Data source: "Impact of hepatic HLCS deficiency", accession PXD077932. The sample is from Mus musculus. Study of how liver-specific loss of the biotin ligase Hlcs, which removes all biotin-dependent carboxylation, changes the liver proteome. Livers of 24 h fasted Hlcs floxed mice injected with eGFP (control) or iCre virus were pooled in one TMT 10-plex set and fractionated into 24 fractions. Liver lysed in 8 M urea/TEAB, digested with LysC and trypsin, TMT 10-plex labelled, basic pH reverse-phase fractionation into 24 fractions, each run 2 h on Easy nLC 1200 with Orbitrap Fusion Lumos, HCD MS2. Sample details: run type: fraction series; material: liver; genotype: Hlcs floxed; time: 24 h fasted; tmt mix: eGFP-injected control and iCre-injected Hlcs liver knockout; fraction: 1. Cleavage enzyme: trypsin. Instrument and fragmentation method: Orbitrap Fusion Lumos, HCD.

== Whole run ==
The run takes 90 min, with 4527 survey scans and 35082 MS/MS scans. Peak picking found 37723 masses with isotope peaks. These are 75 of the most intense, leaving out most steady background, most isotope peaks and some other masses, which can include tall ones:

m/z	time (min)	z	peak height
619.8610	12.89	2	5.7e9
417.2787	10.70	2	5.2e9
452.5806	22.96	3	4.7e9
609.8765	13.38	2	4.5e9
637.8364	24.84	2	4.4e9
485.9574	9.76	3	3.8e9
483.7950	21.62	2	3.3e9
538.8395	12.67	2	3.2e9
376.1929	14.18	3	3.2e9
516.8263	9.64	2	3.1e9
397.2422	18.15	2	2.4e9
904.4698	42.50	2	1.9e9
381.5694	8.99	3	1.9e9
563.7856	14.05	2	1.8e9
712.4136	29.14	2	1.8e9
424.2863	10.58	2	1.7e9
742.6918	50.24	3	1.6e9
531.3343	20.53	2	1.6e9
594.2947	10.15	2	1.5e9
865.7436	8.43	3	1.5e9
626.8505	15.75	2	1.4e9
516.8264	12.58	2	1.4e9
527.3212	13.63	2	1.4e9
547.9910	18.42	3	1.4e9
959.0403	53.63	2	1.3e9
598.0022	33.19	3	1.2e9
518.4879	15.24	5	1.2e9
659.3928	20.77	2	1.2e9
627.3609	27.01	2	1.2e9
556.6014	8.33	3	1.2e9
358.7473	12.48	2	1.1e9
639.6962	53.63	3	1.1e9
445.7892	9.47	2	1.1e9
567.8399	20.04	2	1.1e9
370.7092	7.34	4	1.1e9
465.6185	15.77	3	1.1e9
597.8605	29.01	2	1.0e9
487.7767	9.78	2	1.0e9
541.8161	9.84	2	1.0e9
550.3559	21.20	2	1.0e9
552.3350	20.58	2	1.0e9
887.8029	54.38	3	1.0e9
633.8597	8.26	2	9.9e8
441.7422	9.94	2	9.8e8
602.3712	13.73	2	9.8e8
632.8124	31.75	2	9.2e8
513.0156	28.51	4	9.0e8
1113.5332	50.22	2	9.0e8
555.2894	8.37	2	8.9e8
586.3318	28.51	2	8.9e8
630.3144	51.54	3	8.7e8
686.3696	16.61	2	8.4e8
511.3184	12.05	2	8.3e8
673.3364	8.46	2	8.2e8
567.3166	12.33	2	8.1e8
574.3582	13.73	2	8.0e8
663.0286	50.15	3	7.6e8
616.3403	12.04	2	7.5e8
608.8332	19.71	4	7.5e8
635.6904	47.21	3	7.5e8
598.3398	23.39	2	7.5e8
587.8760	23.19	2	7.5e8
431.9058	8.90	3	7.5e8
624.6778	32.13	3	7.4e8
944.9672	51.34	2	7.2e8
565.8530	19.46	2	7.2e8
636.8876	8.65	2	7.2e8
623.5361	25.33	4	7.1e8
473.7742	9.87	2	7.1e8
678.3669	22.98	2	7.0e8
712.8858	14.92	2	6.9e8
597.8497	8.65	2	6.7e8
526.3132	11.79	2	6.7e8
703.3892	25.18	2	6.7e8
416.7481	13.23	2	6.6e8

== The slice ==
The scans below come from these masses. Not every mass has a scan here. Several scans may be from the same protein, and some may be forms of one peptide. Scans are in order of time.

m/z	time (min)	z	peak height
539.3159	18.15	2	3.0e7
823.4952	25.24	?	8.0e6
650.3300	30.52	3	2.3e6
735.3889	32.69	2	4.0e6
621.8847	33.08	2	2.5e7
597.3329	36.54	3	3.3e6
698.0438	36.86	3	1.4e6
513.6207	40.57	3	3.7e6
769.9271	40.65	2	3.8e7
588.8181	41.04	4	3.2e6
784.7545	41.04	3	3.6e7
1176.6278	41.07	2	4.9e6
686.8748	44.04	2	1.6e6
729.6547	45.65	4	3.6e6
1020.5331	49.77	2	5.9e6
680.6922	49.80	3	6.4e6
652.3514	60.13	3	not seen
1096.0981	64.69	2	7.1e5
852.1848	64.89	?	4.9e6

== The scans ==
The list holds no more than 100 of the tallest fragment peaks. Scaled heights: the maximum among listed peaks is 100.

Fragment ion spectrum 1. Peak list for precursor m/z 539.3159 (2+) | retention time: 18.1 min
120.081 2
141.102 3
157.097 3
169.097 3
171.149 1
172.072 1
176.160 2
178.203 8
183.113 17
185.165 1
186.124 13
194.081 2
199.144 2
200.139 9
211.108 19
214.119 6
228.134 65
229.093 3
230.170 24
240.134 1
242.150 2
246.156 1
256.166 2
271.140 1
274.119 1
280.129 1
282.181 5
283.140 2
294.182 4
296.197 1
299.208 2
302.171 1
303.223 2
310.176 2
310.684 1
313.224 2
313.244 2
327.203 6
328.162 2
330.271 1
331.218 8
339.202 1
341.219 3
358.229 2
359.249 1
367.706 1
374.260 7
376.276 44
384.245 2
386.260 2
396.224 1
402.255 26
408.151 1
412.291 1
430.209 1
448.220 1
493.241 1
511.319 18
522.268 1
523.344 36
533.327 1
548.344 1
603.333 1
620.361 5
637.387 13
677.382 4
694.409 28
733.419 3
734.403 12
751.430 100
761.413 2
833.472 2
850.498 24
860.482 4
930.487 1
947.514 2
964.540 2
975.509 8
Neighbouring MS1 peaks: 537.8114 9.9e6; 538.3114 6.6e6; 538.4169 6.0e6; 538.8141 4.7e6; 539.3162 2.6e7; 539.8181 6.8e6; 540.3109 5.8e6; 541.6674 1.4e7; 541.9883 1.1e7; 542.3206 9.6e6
Fragment matches: y1+ +K(+229.16) 376.276, y2+ +F 523.344, y3+ +N 637.387, y4+ +G 694.409, y5+ +G 751.430, y6+ +V 850.498, y7+ +N 964.540, b2+ +LN 228.134, b3+ +V 327.203, y1-NH3+ 359.249, y3-NH3+ 620.361, y4-NH3+ 677.382, y5-NH3+ 734.403, y5-NH3++ 367.706, y6-NH3+ 833.472, y7-NH3+ 947.514, b2-NH3+ 211.108, b3-NH3+ 310.176, a2+ 200.139, a3+ 299.208, internal-VG 157.097, internal-GN 172.072, internal-NV-CO 186.124, internal-NV 214.119, internal-GGN 229.093, internal-NVG 271.140, internal-NVGG 328.162, imm F 120.081, intact tag 230.170
Top hit: LNVGGNFK(+229.16) (prob. 99%)

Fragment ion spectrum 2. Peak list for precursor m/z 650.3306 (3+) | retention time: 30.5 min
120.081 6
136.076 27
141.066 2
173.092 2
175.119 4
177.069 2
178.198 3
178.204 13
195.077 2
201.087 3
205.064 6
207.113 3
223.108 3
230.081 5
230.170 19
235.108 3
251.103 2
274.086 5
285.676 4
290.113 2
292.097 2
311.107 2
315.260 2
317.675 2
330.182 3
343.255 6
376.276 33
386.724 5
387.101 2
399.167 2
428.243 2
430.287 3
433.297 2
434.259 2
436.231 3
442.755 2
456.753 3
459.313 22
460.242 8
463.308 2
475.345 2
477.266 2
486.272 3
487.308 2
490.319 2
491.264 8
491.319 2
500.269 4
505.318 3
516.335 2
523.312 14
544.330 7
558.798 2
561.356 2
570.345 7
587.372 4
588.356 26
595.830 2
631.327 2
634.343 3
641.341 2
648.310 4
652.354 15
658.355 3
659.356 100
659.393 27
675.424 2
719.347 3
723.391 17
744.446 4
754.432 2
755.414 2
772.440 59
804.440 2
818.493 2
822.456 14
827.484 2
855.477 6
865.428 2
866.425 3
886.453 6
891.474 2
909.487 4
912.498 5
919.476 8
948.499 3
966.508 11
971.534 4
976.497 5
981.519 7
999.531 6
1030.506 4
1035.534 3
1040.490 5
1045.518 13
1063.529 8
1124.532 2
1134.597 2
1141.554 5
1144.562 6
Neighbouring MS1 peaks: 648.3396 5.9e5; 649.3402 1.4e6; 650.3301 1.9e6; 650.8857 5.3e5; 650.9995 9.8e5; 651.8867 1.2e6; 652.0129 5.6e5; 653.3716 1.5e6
Fragment matches: y1+ +K(+229.16) 376.276, y2+ +M(+15.99) 523.312, y3+ +E 652.354, y4+ +A 723.391, y5+ +Y 886.453, y7+ +GS 1030.506, b1+ +(+229.16)-L 343.255, b2+ +S 430.287, b3+ +N 544.330, b4+ +D 659.356, b5+ +L 772.440, b6+ +M(+15.99) 919.476, b7+ +G 976.497, b8+ +S 1063.529, y2-CH4SO+ 459.313, y3-CH4SO+ 588.356, y3-H2O+ 634.343, y3-H2O++ 317.675, y4-CH4SO+ 659.393, y5-CH4SO+ 822.456, y6-CH4SO+ 909.487, y7-CH4SO+ 966.508, b4-H2O+ 641.341, b5-H2O+ 754.432, b5-NH3+ 755.414, b6-CH4SO+ 855.477, b7-CH4SO+ 912.498, b8-CH4SO+ 999.531, b8-H2O+ 1045.518, a1+ 315.260, a3+ 516.335, a5+ 744.446, a7+ 948.499, a8+ 1035.534, internal-AE-CO 173.092, internal-M(+15.99)G-CO 177.069, internal-AE 201.087, internal-M(+15.99)G 205.064, internal-YA-CO 207.113, internal-SY-CO 223.108, internal-YA 235.108, internal-SY 251.103, internal-M(+15.99)GS-H2O 274.086, internal-M(+15.99)GS 292.097, imm Y 136.076, intact tag 230.170
Top hit: (+229.16)-LSNDLM(+15.99)GSYAEM(+15.99)K(+229.16) (prob. 99%)

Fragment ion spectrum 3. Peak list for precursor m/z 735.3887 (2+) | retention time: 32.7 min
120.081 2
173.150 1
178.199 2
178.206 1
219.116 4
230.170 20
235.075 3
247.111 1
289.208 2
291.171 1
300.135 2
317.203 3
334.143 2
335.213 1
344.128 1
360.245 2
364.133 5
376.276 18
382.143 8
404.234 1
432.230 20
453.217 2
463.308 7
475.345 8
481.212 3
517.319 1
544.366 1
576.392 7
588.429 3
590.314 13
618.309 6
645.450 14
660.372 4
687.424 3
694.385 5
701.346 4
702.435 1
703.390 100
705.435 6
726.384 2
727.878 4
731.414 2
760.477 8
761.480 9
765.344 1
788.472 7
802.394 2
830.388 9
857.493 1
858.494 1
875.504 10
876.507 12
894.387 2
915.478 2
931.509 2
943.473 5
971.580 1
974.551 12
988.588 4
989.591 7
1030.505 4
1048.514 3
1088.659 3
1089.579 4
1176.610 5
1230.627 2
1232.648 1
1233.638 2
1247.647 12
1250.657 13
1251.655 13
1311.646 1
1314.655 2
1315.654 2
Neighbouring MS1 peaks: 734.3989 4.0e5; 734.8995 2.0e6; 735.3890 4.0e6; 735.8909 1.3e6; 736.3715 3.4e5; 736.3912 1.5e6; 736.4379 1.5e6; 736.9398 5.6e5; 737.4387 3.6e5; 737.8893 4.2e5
Fragment matches: y1+ +K(+229.16) 376.276, y2+ +S 463.308, y3+ +L 576.392, y4+ +E 705.435, b1+ +(+229.16)-S 317.203, b2+ +D 432.230, b3+ +W 618.309, b4+ +M(+15.99) 765.344, b5+ +E 894.387, y4-H2O+ 687.424, y5-CH4SO+ 788.472, y6-CH4SO+ 974.551, y7-CH4SO+ 1089.579, b4-CH4SO+ 701.346, b5-CH4SO+ 830.388, b6-CH4SO+ 943.473, b7-CH4SO+ 1030.505, a1+ 289.208, a2+ 404.234, a3+ 590.314, p-CH4SO++ 703.390, p-H2O++ 726.384, intact tag 230.170
Top hit: (+229.16)-SDWM(+15.99)ELSK(+229.16) (prob. 99%)

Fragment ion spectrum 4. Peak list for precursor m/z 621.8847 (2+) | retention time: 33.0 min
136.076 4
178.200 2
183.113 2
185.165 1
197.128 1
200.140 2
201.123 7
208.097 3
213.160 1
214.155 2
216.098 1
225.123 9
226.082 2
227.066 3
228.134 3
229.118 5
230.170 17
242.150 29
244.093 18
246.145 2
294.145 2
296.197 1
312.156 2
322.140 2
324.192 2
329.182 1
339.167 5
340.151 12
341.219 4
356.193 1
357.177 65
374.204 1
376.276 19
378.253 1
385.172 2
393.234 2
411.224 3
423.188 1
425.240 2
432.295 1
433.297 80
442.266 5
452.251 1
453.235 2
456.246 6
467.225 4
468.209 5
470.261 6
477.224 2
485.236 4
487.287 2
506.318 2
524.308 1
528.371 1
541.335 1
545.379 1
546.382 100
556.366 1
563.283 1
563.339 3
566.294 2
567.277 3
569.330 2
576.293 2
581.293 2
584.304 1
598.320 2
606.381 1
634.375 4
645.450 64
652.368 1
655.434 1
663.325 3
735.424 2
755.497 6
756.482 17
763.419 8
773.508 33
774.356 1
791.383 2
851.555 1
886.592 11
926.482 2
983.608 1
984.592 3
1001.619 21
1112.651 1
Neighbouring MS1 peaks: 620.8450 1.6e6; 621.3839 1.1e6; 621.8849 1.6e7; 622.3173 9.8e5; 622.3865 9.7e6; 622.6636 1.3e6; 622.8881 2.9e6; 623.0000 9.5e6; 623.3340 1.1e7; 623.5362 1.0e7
Fragment matches: y1+ +K(+229.16) 376.276, y2+ +G 433.297, y3+ +L 546.382, y4+ +V 645.450, y5+ +Q 773.508, y6+ +L 886.592, y7+ +D 1001.619, b2+ +LQ 242.150, b3+ +D 357.177, b4+ +L 470.261, b5+ +Q 598.320, y3-H2O+ 528.371, y5-NH3+ 756.482, y7-H2O+ 983.608, y7-NH3+ 984.592, y8-NH3+ 1112.651, b2-NH3+ 225.123, b3-H2O+ 339.167, b3-NH3+ 340.151, b4-H2O+ 452.251, b4-NH3+ 453.235, b5-NH3+ 581.293, a2+ 214.155, a3+ 329.182, a4+ 442.266, internal-VL-CO 185.165, internal-QV-CO 200.140, internal-DL-CO 201.123, internal-VL 213.160, internal-QD-CO 216.098, internal-QV 228.134, internal-DL 229.118, internal-QD 244.093, internal-LQV 341.219, internal-DLQV 456.246, internal-QDLQ 485.236, intact tag 230.170
Top hit: LQDLQVLGK(+229.16) (prob. 99%)

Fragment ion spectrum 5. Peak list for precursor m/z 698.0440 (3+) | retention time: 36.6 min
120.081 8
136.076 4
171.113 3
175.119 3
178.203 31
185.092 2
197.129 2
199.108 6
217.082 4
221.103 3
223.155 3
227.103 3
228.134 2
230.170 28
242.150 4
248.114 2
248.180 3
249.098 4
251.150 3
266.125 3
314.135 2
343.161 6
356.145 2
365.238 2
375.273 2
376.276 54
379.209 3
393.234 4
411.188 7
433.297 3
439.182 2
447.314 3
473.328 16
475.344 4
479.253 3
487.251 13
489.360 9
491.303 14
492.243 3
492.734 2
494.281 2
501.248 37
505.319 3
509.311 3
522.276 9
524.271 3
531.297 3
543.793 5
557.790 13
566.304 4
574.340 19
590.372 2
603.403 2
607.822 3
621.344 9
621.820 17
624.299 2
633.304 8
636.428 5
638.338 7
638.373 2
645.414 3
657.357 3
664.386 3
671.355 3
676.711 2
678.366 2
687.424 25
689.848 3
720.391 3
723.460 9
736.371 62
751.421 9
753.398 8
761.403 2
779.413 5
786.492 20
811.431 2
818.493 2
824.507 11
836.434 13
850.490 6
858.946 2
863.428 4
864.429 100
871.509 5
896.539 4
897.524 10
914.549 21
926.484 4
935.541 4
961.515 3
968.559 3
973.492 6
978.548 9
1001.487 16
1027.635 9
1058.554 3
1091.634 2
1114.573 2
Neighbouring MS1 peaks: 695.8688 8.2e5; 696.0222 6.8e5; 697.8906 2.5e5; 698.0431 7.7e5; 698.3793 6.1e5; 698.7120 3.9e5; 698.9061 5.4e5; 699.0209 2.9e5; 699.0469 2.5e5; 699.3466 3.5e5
Fragment matches: y1+ +K(+229.16) 376.276, y2+ +D 491.303, y3+ +M(+15.99) 638.338, y4+ +L 751.421, y5+ +V 850.490, y6+ +Q 978.548, y7+ +I 1091.634, b1+ +(+229.16)-Y 393.234, b2+ +E 522.276, b3+ +V 621.344, b4+ +D 736.371, b5+ +Q 864.429, b6+ +H 1001.487, b6++ 501.248, b7+ +I 1114.573, b7++ 557.790, b8++ +Q 621.820, b9++ +V 671.355, y3-CH4SO+ 574.340, y4-CH4SO+ 687.424, y5-CH4SO+ 786.492, y6-CH4SO+ 914.549, y6-NH3+ 961.515, y7-CH4SO+ 1027.635, b6-H2O++ 492.243, b6-NH3++ 492.734, a1+ 365.238, a2+ 494.281, a5+ 836.434, a6+ 973.492, p-CH4SO+++ 676.711, internal-HI-CO 223.155, internal-QV 228.134, internal-IQ 242.150, internal-HI 251.150, internal-QH 266.125, internal-VDQ 343.161, internal-QHI 379.209, imm Y 136.076, intact tag 230.170
Top hit: (+229.16)-YEVDQHIQVLM(+15.99)DK(+229.16) (prob. 99%)

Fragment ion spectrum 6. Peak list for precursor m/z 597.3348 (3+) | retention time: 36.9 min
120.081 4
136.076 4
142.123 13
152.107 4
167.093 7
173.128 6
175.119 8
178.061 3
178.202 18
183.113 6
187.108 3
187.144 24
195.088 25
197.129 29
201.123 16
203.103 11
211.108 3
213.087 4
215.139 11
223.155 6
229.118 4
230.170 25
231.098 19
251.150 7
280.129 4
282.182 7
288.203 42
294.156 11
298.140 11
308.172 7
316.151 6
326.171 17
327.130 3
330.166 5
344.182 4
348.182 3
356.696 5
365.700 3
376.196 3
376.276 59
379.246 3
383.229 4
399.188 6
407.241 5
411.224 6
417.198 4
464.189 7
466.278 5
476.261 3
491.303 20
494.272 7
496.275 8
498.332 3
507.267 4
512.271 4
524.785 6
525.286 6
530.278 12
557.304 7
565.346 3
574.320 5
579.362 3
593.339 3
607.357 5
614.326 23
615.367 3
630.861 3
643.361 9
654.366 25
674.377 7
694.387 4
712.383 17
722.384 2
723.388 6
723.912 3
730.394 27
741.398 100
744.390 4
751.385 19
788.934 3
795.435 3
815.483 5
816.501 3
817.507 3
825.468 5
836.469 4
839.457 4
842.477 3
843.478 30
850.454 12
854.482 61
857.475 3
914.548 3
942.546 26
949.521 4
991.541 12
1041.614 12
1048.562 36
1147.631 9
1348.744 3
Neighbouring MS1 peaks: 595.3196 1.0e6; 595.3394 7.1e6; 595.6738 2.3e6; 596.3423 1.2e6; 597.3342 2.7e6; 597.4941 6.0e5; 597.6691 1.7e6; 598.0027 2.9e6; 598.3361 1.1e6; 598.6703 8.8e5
Fragment matches: y1+ +K(+229.16) 376.276, y2+ +D 491.303, y3+ +Y 654.366, y4+ +S 741.398, y5+ +L 854.482, y6+ +H 991.541, y6++ 496.275, y7+ +G 1048.562, y7++ 524.785, y8+ +V 1147.631, y8++ 574.320, y9++ +L 630.861, y10++ +S 674.377, y11++ +V 723.912, b2+ +IT 215.139, b3+ +E 344.182, b5+ +VS 530.278, b6+ +L 643.361, y4-H2O+ 723.388, y5-H2O+ 836.469, b2-H2O+ 197.129, b3-H2O+ 326.171, b5-H2O+ 512.271, a2+ 187.144, a6+ 615.367, internal-GH-CO 167.093, internal-SL-CO 173.128, internal-SL-H2O 183.113, internal-VS 187.108, internal-GH 195.088, internal-SL 201.123, internal-TE-CO 203.103, internal-EV-H2O 211.108, internal-TE-H2O 213.087, internal-HL-CO 223.155, internal-EV 229.118, internal-TE 231.098, internal-HL 251.150, internal-VGH 294.156, internal-EVS-H2O 298.140, internal-GHL 308.172, internal-EVS 316.151, internal-TEV 330.166, internal-LVGH 407.241, internal-TEVS 417.198, imm Y 136.076, intact tag 230.170, y7++ M+1 525.286
Top hit: ITEVSLVGHLSYDK(+229.16) (prob. 99%)

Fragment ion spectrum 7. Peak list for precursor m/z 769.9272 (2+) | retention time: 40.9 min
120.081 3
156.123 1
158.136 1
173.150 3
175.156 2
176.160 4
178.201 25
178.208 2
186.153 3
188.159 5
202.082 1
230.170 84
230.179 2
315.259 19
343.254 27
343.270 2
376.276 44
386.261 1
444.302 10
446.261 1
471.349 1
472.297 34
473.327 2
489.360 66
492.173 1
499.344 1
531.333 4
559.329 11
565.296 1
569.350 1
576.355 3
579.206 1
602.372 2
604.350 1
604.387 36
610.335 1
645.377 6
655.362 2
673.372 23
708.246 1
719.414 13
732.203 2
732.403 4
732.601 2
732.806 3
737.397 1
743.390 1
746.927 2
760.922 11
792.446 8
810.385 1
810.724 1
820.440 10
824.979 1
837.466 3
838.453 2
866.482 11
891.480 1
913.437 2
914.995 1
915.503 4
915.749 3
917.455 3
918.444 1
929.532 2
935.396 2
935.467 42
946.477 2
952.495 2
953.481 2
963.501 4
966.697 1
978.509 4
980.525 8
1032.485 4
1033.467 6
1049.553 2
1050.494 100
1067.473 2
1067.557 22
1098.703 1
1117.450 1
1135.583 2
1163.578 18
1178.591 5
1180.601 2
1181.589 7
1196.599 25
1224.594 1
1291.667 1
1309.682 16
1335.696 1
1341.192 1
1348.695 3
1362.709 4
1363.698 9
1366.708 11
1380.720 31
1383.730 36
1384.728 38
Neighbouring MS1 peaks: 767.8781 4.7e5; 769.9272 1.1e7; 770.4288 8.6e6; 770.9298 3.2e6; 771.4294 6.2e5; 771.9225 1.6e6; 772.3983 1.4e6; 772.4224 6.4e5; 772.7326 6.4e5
Fragment matches: y1+ +K(+229.16) 376.276, y2+ +I 489.360, y3+ +D 604.387, y4+ +D 719.414, y5+ +F 866.482, y6+ +N 980.525, y7+ +S 1067.557, y8+ +E 1196.599, b1+ +(+229.16)-L 343.254, b2+ +E 472.297, b3+ +S 559.329, b4+ +N 673.372, b5+ +F 820.440, b6+ +D 935.467, b7+ +D 1050.494, b8+ +I 1163.578, y2-H2O+ 471.349, y6-NH3+ 963.501, y7-H2O+ 1049.553, y8-H2O+ 1178.591, b4-H2O+ 655.362, b6-H2O+ 917.455, b6-NH3+ 918.444, b7-H2O+ 1032.485, b7-NH3+ 1033.467, a1+ 315.259, a2+ 444.302, a3+ 531.333, a4+ 645.377, a5+ 792.446, a8+ 1135.583, p-H2O++ 760.922, internal-SN 202.082, internal-NFDD 492.173, imm F 120.081, intact tag 230.170
Top hit: (+229.16)-LESNFDDIK(+229.16) (prob. 99%)

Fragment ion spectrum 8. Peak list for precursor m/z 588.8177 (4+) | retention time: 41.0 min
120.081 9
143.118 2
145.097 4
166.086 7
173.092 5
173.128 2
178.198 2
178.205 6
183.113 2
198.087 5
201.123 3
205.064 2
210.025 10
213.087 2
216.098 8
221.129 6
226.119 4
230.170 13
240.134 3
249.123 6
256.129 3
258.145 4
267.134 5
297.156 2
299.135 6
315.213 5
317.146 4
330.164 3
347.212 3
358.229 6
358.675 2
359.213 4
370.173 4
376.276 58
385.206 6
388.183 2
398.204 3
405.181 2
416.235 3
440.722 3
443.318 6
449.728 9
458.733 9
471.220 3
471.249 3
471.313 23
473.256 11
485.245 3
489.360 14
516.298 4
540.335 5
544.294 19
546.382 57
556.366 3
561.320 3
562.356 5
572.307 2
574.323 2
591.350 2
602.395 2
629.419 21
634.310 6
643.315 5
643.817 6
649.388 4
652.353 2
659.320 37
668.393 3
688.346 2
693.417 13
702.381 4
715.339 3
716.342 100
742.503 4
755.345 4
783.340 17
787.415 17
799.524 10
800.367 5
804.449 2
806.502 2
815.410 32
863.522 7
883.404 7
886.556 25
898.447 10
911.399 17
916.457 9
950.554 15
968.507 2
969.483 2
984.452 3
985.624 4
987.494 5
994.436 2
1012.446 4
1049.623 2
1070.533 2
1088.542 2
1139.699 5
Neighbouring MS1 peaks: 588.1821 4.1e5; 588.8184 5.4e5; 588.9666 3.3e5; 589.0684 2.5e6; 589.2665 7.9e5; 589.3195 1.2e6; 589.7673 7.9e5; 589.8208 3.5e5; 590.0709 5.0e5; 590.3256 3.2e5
Fragment matches: y1+ +K(+229.16) 376.276, y2+ +L 489.360, y3+ +G 546.382, y4+ +M(+15.99) 693.417, y4++ 347.212, y5+ +L 806.502, y6+ +G 863.522, y7+ +S 950.554, y8+ +V 1049.623, b1+ +(+229.16)-E 359.213, b2+ +G 416.235, b3+ +G 473.256, b4+ +A 544.294, b5+ +D 659.320, b6+ +G 716.342, b7+ +V 815.410, b8+ +T 916.457, b9+ +A 987.494, b10+ +T 1088.542, y4-CH4SO+ 629.419, y4-CH4SO++ 315.213, y5-CH4SO+ 742.503, y6-CH4SO+ 799.524, y7-CH4SO+ 886.556, y8-CH4SO+ 985.624, b8-H2O+ 898.447, b9-H2O+ 969.483, b10-H2O+ 1070.533, a4+ 516.298, a6+ 688.346, a7+ 787.415, internal-TA-CO 145.097, internal-TA 173.092, internal-VT-CO 173.128, internal-VT-H2O 183.113, internal-TN-H2O 198.087, internal-VT 201.123, internal-M(+15.99)G 205.064, internal-TN 216.098, internal-GVT-H2O 240.134, internal-GVT 258.145, internal-TNT-H2O 299.135, internal-TNT 317.146, internal-TATN 388.183, internal-SGLM(+15.99) 405.181, intact tag 230.170
Top hit: (+229.16)-EGGADGVTATNTVSGLM(+15.99)GLK(+229.16) (prob. 99%)

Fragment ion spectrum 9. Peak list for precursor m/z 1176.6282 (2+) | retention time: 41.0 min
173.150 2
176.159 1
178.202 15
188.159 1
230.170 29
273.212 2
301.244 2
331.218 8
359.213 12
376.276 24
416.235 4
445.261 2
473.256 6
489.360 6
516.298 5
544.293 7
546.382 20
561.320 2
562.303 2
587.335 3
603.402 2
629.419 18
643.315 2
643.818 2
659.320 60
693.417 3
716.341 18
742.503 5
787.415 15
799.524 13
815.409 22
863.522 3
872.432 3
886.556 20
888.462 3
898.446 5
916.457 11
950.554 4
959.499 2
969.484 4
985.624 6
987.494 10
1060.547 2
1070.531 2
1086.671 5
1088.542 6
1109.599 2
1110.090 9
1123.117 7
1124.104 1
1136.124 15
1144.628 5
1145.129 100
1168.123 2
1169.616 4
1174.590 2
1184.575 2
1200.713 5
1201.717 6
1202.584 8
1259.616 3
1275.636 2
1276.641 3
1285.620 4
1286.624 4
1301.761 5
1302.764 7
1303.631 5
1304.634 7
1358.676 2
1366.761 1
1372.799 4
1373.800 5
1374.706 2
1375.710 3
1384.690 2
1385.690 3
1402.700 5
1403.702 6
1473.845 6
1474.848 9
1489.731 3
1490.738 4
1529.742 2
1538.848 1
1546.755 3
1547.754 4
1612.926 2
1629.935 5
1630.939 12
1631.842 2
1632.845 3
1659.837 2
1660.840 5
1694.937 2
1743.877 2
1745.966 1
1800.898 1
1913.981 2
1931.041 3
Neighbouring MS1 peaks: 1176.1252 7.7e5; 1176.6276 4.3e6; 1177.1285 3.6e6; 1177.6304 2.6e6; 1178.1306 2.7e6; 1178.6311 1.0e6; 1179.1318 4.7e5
Same neutral mass as scan 8, in a different charge state and at about the same time. The peaks in common include scan 8's b9+, b10+, y1+, y2+, y3+, y4+, y6+ and y7+.
Fragment matches: y1+ +K(+229.16) 376.276, y2+ +L 489.360, y3+ +G 546.382, y4+ +M(+15.99) 693.417, y6+ +GL 863.522, y7+ +S 950.554, b1+ +(+229.16)-E 359.213, b2+ +G 416.235, b3+ +G 473.256, b4+ +A 544.293, b5+ +D 659.320, b6+ +G 716.341, b7+ +V 815.409, b8+ +T 916.457, b9+ +A 987.494, b10+ +T 1088.542, b11+ +N 1202.584, b12+ +T 1303.631, b13+ +V 1402.700, b14+ +S 1489.731, b15+ +G 1546.755, b16+ +L 1659.837, y4-CH4SO+ 629.419, y5-CH4SO+ 742.503, y6-CH4SO+ 799.524, y7-CH4SO+ 886.556, y8-CH4SO+ 985.624, y9-CH4SO+ 1086.671, y10-CH4SO+ 1200.713, y11-CH4SO+ 1301.761, y12-CH4SO+ 1372.799, y13-CH4SO+ 1473.845, y15-CH4SO+ 1629.935, b8-H2O+ 898.446, b9-H2O+ 969.484, b10-H2O+ 1070.531, b11-H2O+ 1184.575, b12-H2O+ 1285.620, b13-H2O+ 1384.690, a1+ 331.218, a3+ 445.261, a4+ 516.298, a7+ 787.415, a8+ 888.462, a9+ 959.499, a10+ 1060.547, a11+ 1174.590, a12+ 1275.636, a13+ 1374.706, a16+ 1631.842, p-CH4SO++ 1144.628, p-NH3++ 1168.123, intact tag 230.170, y10-CH4SO+ M+1 1201.717, a12+ M+1 1276.641, b12-H2O+ M+1 1286.624, y11-CH4SO+ M+1 1302.764, b12+ M+1 1304.634, y12-CH4SO+ M+1 1373.800, a13+ M+1 1375.710, b13+ M+1 1403.702, y13-CH4SO+ M+1 1474.848, b14+ M+1 1490.738, b15+ M+1 1547.754, a16+ M+1 1632.845
Top hit: (+229.16)-EGGADGVTATNTVSGLM(+15.99)GLK(+229.16) (prob. 99%)

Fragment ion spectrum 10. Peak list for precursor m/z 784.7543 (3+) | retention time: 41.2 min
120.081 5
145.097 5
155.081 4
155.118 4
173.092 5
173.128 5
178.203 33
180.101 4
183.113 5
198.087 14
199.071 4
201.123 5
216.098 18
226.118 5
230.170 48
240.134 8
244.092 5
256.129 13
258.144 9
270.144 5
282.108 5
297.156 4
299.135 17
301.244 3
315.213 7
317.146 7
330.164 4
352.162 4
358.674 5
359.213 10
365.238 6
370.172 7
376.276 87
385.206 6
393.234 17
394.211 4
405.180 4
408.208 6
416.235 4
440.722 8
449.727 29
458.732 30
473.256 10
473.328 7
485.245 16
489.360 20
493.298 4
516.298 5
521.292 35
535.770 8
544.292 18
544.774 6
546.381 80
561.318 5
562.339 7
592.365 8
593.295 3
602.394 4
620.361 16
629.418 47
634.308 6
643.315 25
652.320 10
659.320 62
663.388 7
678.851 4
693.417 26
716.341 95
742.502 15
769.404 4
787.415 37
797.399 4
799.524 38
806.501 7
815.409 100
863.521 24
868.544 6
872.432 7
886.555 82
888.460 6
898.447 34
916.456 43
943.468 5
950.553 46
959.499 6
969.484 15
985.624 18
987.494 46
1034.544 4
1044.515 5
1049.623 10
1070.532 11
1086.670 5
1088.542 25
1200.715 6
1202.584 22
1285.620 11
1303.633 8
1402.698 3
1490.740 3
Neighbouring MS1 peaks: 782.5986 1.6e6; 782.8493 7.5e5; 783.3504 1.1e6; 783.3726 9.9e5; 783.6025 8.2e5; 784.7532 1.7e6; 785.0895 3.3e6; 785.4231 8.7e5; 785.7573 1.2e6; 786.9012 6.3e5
Same neutral mass as scan 8, in a different charge state and at about the same time. Shared peaks include scan 8's y1+, y2+, y3+, y4+, y5+, y6+, y7+ and y8+.
Fragment matches: y1+ +K(+229.16) 376.276, y2+ +L 489.360, y3+ +G 546.381, y4+ +M(+15.99) 693.417, y5+ +L 806.501, y6+ +G 863.521, y7+ +S 950.553, y8+ +V 1049.623, b1+ +(+229.16)-E 359.213, b2+ +G 416.235, b3+ +G 473.256, b4+ +A 544.292, b5+ +D 659.320, b6+ +G 716.341, b7+ +V 815.409, b8+ +T 916.456, b9+ +A 987.494, b10+ +T 1088.542, b11+ +N 1202.584, b12+ +T 1303.633, b13+ +V 1402.698, y4-CH4SO+ 629.418, y5-CH4SO+ 742.502, y6-CH4SO+ 799.524, y7-CH4SO+ 886.555, y8-CH4SO+ 985.624, y9-CH4SO+ 1086.670, y10-CH4SO+ 1200.715, b7-H2O+ 797.399, b8-H2O+ 898.447, b9-H2O+ 969.484, b10-H2O+ 1070.532, b12-H2O+ 1285.620, a4+ 516.298, a7+ 787.415, a8+ 888.460, a9+ 959.499, internal-TA-CO 145.097, internal-TA-H2O 155.081, internal-TA 173.092, internal-VT-CO 173.128, internal-VT-H2O 183.113, internal-TN-H2O 198.087, internal-VT 201.123, internal-TN 216.098, internal-GVT-H2O 240.134, internal-GAD 244.092, internal-GVT 258.144, internal-TNT-H2O 299.135, internal-TNT 317.146, internal-SGLM(+15.99) 405.180, intact tag 230.170
Top hit: (+229.16)-EGGADGVTATNTVSGLM(+15.99)GLK(+229.16) (prob. 99%)

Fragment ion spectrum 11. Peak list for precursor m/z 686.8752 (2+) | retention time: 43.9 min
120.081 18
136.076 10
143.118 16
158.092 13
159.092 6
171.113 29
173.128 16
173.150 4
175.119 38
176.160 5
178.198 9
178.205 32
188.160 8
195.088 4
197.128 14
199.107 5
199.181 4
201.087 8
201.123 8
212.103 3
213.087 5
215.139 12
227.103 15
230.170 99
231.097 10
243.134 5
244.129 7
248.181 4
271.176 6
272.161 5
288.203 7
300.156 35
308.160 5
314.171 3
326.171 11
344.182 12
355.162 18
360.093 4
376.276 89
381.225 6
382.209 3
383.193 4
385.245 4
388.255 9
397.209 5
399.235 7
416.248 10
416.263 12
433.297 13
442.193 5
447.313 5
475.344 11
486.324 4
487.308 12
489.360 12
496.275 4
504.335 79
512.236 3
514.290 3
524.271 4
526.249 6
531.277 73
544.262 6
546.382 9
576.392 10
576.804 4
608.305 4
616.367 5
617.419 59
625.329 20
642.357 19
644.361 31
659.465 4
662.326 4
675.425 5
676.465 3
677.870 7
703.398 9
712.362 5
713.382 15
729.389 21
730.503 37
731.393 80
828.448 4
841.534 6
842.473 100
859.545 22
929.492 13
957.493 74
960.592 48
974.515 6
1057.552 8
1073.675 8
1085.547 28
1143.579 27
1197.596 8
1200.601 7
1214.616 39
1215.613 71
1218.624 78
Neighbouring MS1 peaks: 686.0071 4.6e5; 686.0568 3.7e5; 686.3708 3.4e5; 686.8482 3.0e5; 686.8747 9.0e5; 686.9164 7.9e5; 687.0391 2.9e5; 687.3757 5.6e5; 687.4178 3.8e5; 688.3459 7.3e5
Fragment matches: y1+ +R 175.119, y2+ +I 288.203, y3+ +Q 416.263, y5+ +PE 642.357, y6+ +S 729.389, y7+ +L 842.473, b1+ +(+229.16)-W 416.248, b2+ +D 531.277, b3+ +L 644.361, b4+ +S 731.393, b5+ +P 828.448, b6+ +E 957.493, b7+ +Q 1085.547, y1-NH3+ 158.092, y2-NH3+ 271.176, y3-NH3+ 399.235, y5-NH3+ 625.329, y6-NH3+ 712.362, b4-H2O+ 713.382, a1+ 388.255, a3+ 616.367, a4+ 703.398, a6+ 929.492, a7+ 1057.552, p-H2O++ 677.870, internal-PEQ 355.162, internal-SPEQ 442.193, imm W 159.092, intact tag 230.170
Top hit: (+229.16)-WDLSPEQIR (prob. 99%)

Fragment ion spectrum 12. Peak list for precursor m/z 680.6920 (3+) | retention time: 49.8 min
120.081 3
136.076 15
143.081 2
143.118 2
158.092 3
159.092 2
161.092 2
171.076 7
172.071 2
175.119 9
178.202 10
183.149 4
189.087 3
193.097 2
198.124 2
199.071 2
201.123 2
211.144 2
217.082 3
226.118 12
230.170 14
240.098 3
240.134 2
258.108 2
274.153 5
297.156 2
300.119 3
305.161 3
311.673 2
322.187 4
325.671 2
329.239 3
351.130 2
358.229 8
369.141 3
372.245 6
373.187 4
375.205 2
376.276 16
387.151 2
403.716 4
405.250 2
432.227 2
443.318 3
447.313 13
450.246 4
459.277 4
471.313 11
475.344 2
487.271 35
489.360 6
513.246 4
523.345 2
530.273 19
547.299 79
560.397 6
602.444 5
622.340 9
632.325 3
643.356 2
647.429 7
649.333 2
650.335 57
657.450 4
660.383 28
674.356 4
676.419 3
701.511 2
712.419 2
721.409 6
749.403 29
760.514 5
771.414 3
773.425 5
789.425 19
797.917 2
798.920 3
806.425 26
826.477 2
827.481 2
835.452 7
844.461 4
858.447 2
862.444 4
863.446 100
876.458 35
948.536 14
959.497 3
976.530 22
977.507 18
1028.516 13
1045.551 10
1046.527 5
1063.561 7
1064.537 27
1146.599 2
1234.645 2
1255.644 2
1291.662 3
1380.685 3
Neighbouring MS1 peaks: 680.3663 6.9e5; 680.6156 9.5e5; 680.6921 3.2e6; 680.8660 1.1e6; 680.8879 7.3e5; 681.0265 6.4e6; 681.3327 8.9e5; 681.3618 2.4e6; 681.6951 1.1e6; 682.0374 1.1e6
Fragment matches: y1+ +R 175.119, y2+ +F 322.187, y3+ +Q 450.246, y4+ +P 547.299, y4++ 274.153, y5+ +I 660.383, y6+ +E 789.425, y7+ +S 876.458, y8+ +T 977.507, y9+ +S 1064.537, y11+ +GL 1234.645, y12+ +G 1291.662, b1+ +(+229.16)-Q 358.229, b2+ +E 487.271, b3+ +Y 650.335, b4+ +V 749.403, b5+ +G 806.425, b6+ +G 863.446, b7+ +L 976.530, b8+ +S 1063.561, b11+ +TSE 1380.685, y1-NH3+ 158.092, y2-NH3+ 305.161, y4-NH3+ 530.273, y5-NH3+ 643.356, y6-H2O+ 771.414, y7-H2O+ 858.447, b3-H2O+ 632.325, b7-NH3+ 959.497, b8-H2O+ 1045.551, b8-NH3+ 1046.527, b9-H2O+ 1146.599, a2+ 459.277, a3+ 622.340, a4+ 721.409, a6+ 835.452, a7+ 948.536, internal-ST-CO 161.092, internal-ST-H2O 171.076, internal-IP-CO 183.149, internal-ST 189.087, internal-PQ-CO 198.124, internal-SE-H2O 199.071, internal-LS 201.123, internal-IP 211.144, internal-SE 217.082, internal-PQ 226.118, internal-PQF 373.187, imm F 120.081, imm Y 136.076, intact tag 230.170
Top hit: (+229.16)-QEYVGGLSTSEIPQFR (prob. 99%)

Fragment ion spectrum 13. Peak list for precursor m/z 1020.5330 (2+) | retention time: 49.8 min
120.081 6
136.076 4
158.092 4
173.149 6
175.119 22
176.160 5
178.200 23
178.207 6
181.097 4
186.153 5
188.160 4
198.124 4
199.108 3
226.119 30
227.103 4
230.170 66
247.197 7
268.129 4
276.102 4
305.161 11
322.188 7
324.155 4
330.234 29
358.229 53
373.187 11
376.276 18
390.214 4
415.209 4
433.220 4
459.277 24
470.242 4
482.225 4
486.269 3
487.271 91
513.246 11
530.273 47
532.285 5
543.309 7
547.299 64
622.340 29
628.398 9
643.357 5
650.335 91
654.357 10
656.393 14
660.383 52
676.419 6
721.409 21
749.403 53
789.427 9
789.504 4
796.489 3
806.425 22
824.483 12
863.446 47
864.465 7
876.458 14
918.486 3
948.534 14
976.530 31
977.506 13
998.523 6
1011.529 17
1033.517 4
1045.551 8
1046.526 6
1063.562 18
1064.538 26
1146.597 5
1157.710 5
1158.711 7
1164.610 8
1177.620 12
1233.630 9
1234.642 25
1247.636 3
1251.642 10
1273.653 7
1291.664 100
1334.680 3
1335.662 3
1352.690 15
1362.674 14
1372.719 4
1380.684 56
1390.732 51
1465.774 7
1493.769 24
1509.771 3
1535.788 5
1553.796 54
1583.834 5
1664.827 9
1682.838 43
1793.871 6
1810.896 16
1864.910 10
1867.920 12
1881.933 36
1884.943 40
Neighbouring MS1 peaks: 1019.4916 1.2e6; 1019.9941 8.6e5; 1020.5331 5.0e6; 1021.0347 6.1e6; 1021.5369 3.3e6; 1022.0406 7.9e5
The same neutral mass as scan 12, at another charge and at about the same time. The peaks in common include that scan's y4+, y5+, y6+, y7+, y8+, y9+, y11+ and y12+.
Fragment matches: y1+ +R 175.119, y2+ +F 322.188, y4+ +PQ 547.299, y5+ +I 660.383, y6+ +E 789.427, y7+ +S 876.458, y8+ +T 977.506, y9+ +S 1064.538, y10+ +L 1177.620, y11+ +G 1234.642, y12+ +G 1291.664, y13+ +V 1390.732, y14+ +Y 1553.796, y15+ +E 1682.838, b1+ +(+229.16)-Q 358.229, b2+ +E 487.271, b3+ +Y 650.335, b4+ +V 749.403, b5+ +G 806.425, b6+ +G 863.446, b7+ +L 976.530, b8+ +S 1063.562, b9+ +T 1164.610, b10+ +S 1251.642, b11+ +E 1380.684, b12+ +I 1493.769, y1-NH3+ 158.092, y2-NH3+ 305.161, y3-NH3+ 433.220, y4-NH3+ 530.273, y5-NH3+ 643.357, y12-H2O+ 1273.653, y13-H2O+ 1372.719, y14-H2O+ 1535.788, y15-H2O+ 1664.827, b2-NH3+ 470.242, b8-H2O+ 1045.551, b8-NH3+ 1046.526, b9-H2O+ 1146.597, b10-H2O+ 1233.630, b11-H2O+ 1362.674, a1+ 330.234, a2+ 459.277, a3+ 622.340, a4+ 721.409, a7+ 948.534, a11+ 1352.690, a12+ 1465.774, p-H2O++ 1011.529, internal-PQ-CO 198.124, internal-PQ 226.119, internal-PQF 373.187, internal-IPQF 486.269, imm F 120.081, imm Y 136.076, intact tag 230.170
Top hit: (+229.16)-QEYVGGLSTSEIPQFR (prob. 99%)

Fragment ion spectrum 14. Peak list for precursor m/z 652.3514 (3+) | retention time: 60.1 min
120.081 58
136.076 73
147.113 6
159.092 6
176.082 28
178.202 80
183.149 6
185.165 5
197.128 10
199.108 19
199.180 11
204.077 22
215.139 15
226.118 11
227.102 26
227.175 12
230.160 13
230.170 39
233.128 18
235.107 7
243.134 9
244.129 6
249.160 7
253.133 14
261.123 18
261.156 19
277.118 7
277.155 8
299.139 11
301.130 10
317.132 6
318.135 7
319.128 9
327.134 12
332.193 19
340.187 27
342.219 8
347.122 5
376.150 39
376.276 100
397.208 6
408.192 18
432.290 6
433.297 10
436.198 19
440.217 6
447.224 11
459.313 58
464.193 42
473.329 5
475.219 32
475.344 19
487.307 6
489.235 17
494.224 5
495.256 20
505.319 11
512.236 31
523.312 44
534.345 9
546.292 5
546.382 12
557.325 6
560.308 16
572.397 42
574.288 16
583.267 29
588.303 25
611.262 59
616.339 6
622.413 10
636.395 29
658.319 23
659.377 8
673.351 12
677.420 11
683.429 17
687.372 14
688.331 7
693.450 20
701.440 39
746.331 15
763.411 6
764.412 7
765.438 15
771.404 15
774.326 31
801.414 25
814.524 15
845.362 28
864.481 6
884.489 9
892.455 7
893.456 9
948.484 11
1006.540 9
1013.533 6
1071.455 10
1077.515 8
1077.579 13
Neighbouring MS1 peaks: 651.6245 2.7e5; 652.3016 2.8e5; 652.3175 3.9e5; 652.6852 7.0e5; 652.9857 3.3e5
Fragment matches: y1+ +K(+229.16) 376.276, y2+ +M(+15.99) 523.312, y3+ +L 636.395, y4+ +E 765.438, b4+ 489.235, b5+ +V 588.303, b6+ +V 687.372, b7+ +N 801.414, b8+ +F 948.484, y2-CH4SO+ 459.313, y3-CH4SO+ 572.397, y4-CH4SO+ 701.440, y5-CH4SO+ 814.524, a2+ 183.149, a5+ 560.308, a6+ 659.377, internal-PYD 376.150, internal-PYDV 475.219, internal-PYDVV 574.288, internal-PYDVVN 688.331, imm F 120.081, imm Y 136.076, intact tag 230.170
Top hit: LPYDVVNFEIELM(+15.99)K(+229.16) (prob. 99%)

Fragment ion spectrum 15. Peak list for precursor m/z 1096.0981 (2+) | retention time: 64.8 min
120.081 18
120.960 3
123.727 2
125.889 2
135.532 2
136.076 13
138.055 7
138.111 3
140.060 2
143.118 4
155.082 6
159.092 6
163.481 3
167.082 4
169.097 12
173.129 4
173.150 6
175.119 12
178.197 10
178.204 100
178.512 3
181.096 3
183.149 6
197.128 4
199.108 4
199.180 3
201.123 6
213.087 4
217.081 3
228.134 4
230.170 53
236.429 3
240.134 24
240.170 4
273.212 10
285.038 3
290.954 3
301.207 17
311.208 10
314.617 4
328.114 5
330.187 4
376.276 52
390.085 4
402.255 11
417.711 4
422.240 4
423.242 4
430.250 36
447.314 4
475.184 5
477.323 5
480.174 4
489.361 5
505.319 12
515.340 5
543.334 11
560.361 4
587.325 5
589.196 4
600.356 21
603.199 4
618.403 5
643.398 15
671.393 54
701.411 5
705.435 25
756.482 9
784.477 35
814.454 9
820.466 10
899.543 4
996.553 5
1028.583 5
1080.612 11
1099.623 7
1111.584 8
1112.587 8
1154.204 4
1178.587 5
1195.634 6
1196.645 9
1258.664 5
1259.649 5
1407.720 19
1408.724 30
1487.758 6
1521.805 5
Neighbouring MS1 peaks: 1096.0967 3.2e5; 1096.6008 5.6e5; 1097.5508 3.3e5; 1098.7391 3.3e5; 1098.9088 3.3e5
Fragment matches: y1+ +K(+229.16) 376.276, y2+ +E 505.319, y3+ +L 618.403, y4+ +S 705.435, y5+ +D 820.466, y7+ +FI 1080.612, y8+ +D 1195.634, y10+ +PD 1407.720, b1+ +(+229.16)-A 301.207, b2+ +E 430.250, b3+ +L 543.334, b4+ +G 600.356, b5+ +A 671.393, b6+ +L 784.477, b8+ +PD 996.553, b9+ +D 1111.584, a1+ 273.212, a2+ 402.255, a3+ 515.340, a5+ 643.398, a6+ 756.482, internal-SL-CO 173.129, internal-SL 201.123, internal-PD 213.087, internal-PDD 328.114, internal-PDDF 475.184, imm F 120.081, intact tag 230.170, b9+ M+1 1112.587, y8+ M+1 1196.645, y10+ M+1 1408.724
Top hit: (+229.16)-AELGALPDDFIDSLEK(+229.16) (prob. 99%)

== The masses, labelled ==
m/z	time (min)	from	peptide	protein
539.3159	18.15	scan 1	LNVGGNFK(+229.16)	Apob
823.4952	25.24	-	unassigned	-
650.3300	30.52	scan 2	(+229.16)-LSNDLM(+15.99)GSYAEM(+15.99)K(+229.16)	Apob
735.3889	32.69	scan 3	(+229.16)-SDWM(+15.99)ELSK(+229.16)	Dpyd
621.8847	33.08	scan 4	LQDLQVLGK(+229.16)	Apob
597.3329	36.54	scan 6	ITEVSLVGHLSYDK(+229.16)	Apob
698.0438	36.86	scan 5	(+229.16)-YEVDQHIQVLM(+15.99)DK(+229.16)	Apob
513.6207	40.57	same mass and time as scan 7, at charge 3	(+229.16)-LESNFDDIK(+229.16)	Dpyd
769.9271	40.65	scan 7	(+229.16)-LESNFDDIK(+229.16)	Dpyd
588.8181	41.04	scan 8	(+229.16)-EGGADGVTATNTVSGLM(+15.99)GLK(+229.16)	Dpyd
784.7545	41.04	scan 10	(+229.16)-EGGADGVTATNTVSGLM(+15.99)GLK(+229.16)	Dpyd
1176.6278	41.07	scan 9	(+229.16)-EGGADGVTATNTVSGLM(+15.99)GLK(+229.16)	Dpyd
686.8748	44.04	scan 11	(+229.16)-WDLSPEQIR	Nln
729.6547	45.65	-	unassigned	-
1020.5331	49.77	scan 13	(+229.16)-QEYVGGLSTSEIPQFR	Dpyd
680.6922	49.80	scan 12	(+229.16)-QEYVGGLSTSEIPQFR	Dpyd
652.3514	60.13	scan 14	LPYDVVNFEIELM(+15.99)K(+229.16)	Dpyd
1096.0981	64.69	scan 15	(+229.16)-AELGALPDDFIDSLEK(+229.16)	Nln
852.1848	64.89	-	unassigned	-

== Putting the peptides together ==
- Scans 1, 2, 4, 5 and 6: 5 peptides of Apolipoprotein B-100 (Apob, E9Q414). These scans cover residues 789-797, 1101-1114, 1738-1750, 1821-1828 and 2347-2359 of its 4505 residues.
- Scans 3, 7, 8, 9, 10, 12, 13 and 14: 5 peptides of Dihydropyrimidine dehydrogenase [NADP(+)] (Dpyd, Q8CHR6). These scans cover residues 55-63, 220-249, 648-655 and 726-745 of its 1025 residues.
- Scans 11 and 15: 2 peptides of Neurolysin, mitochondrial (Nln, Q91YP2). These scans cover residues 50-58 and 218-233 of its 704 residues.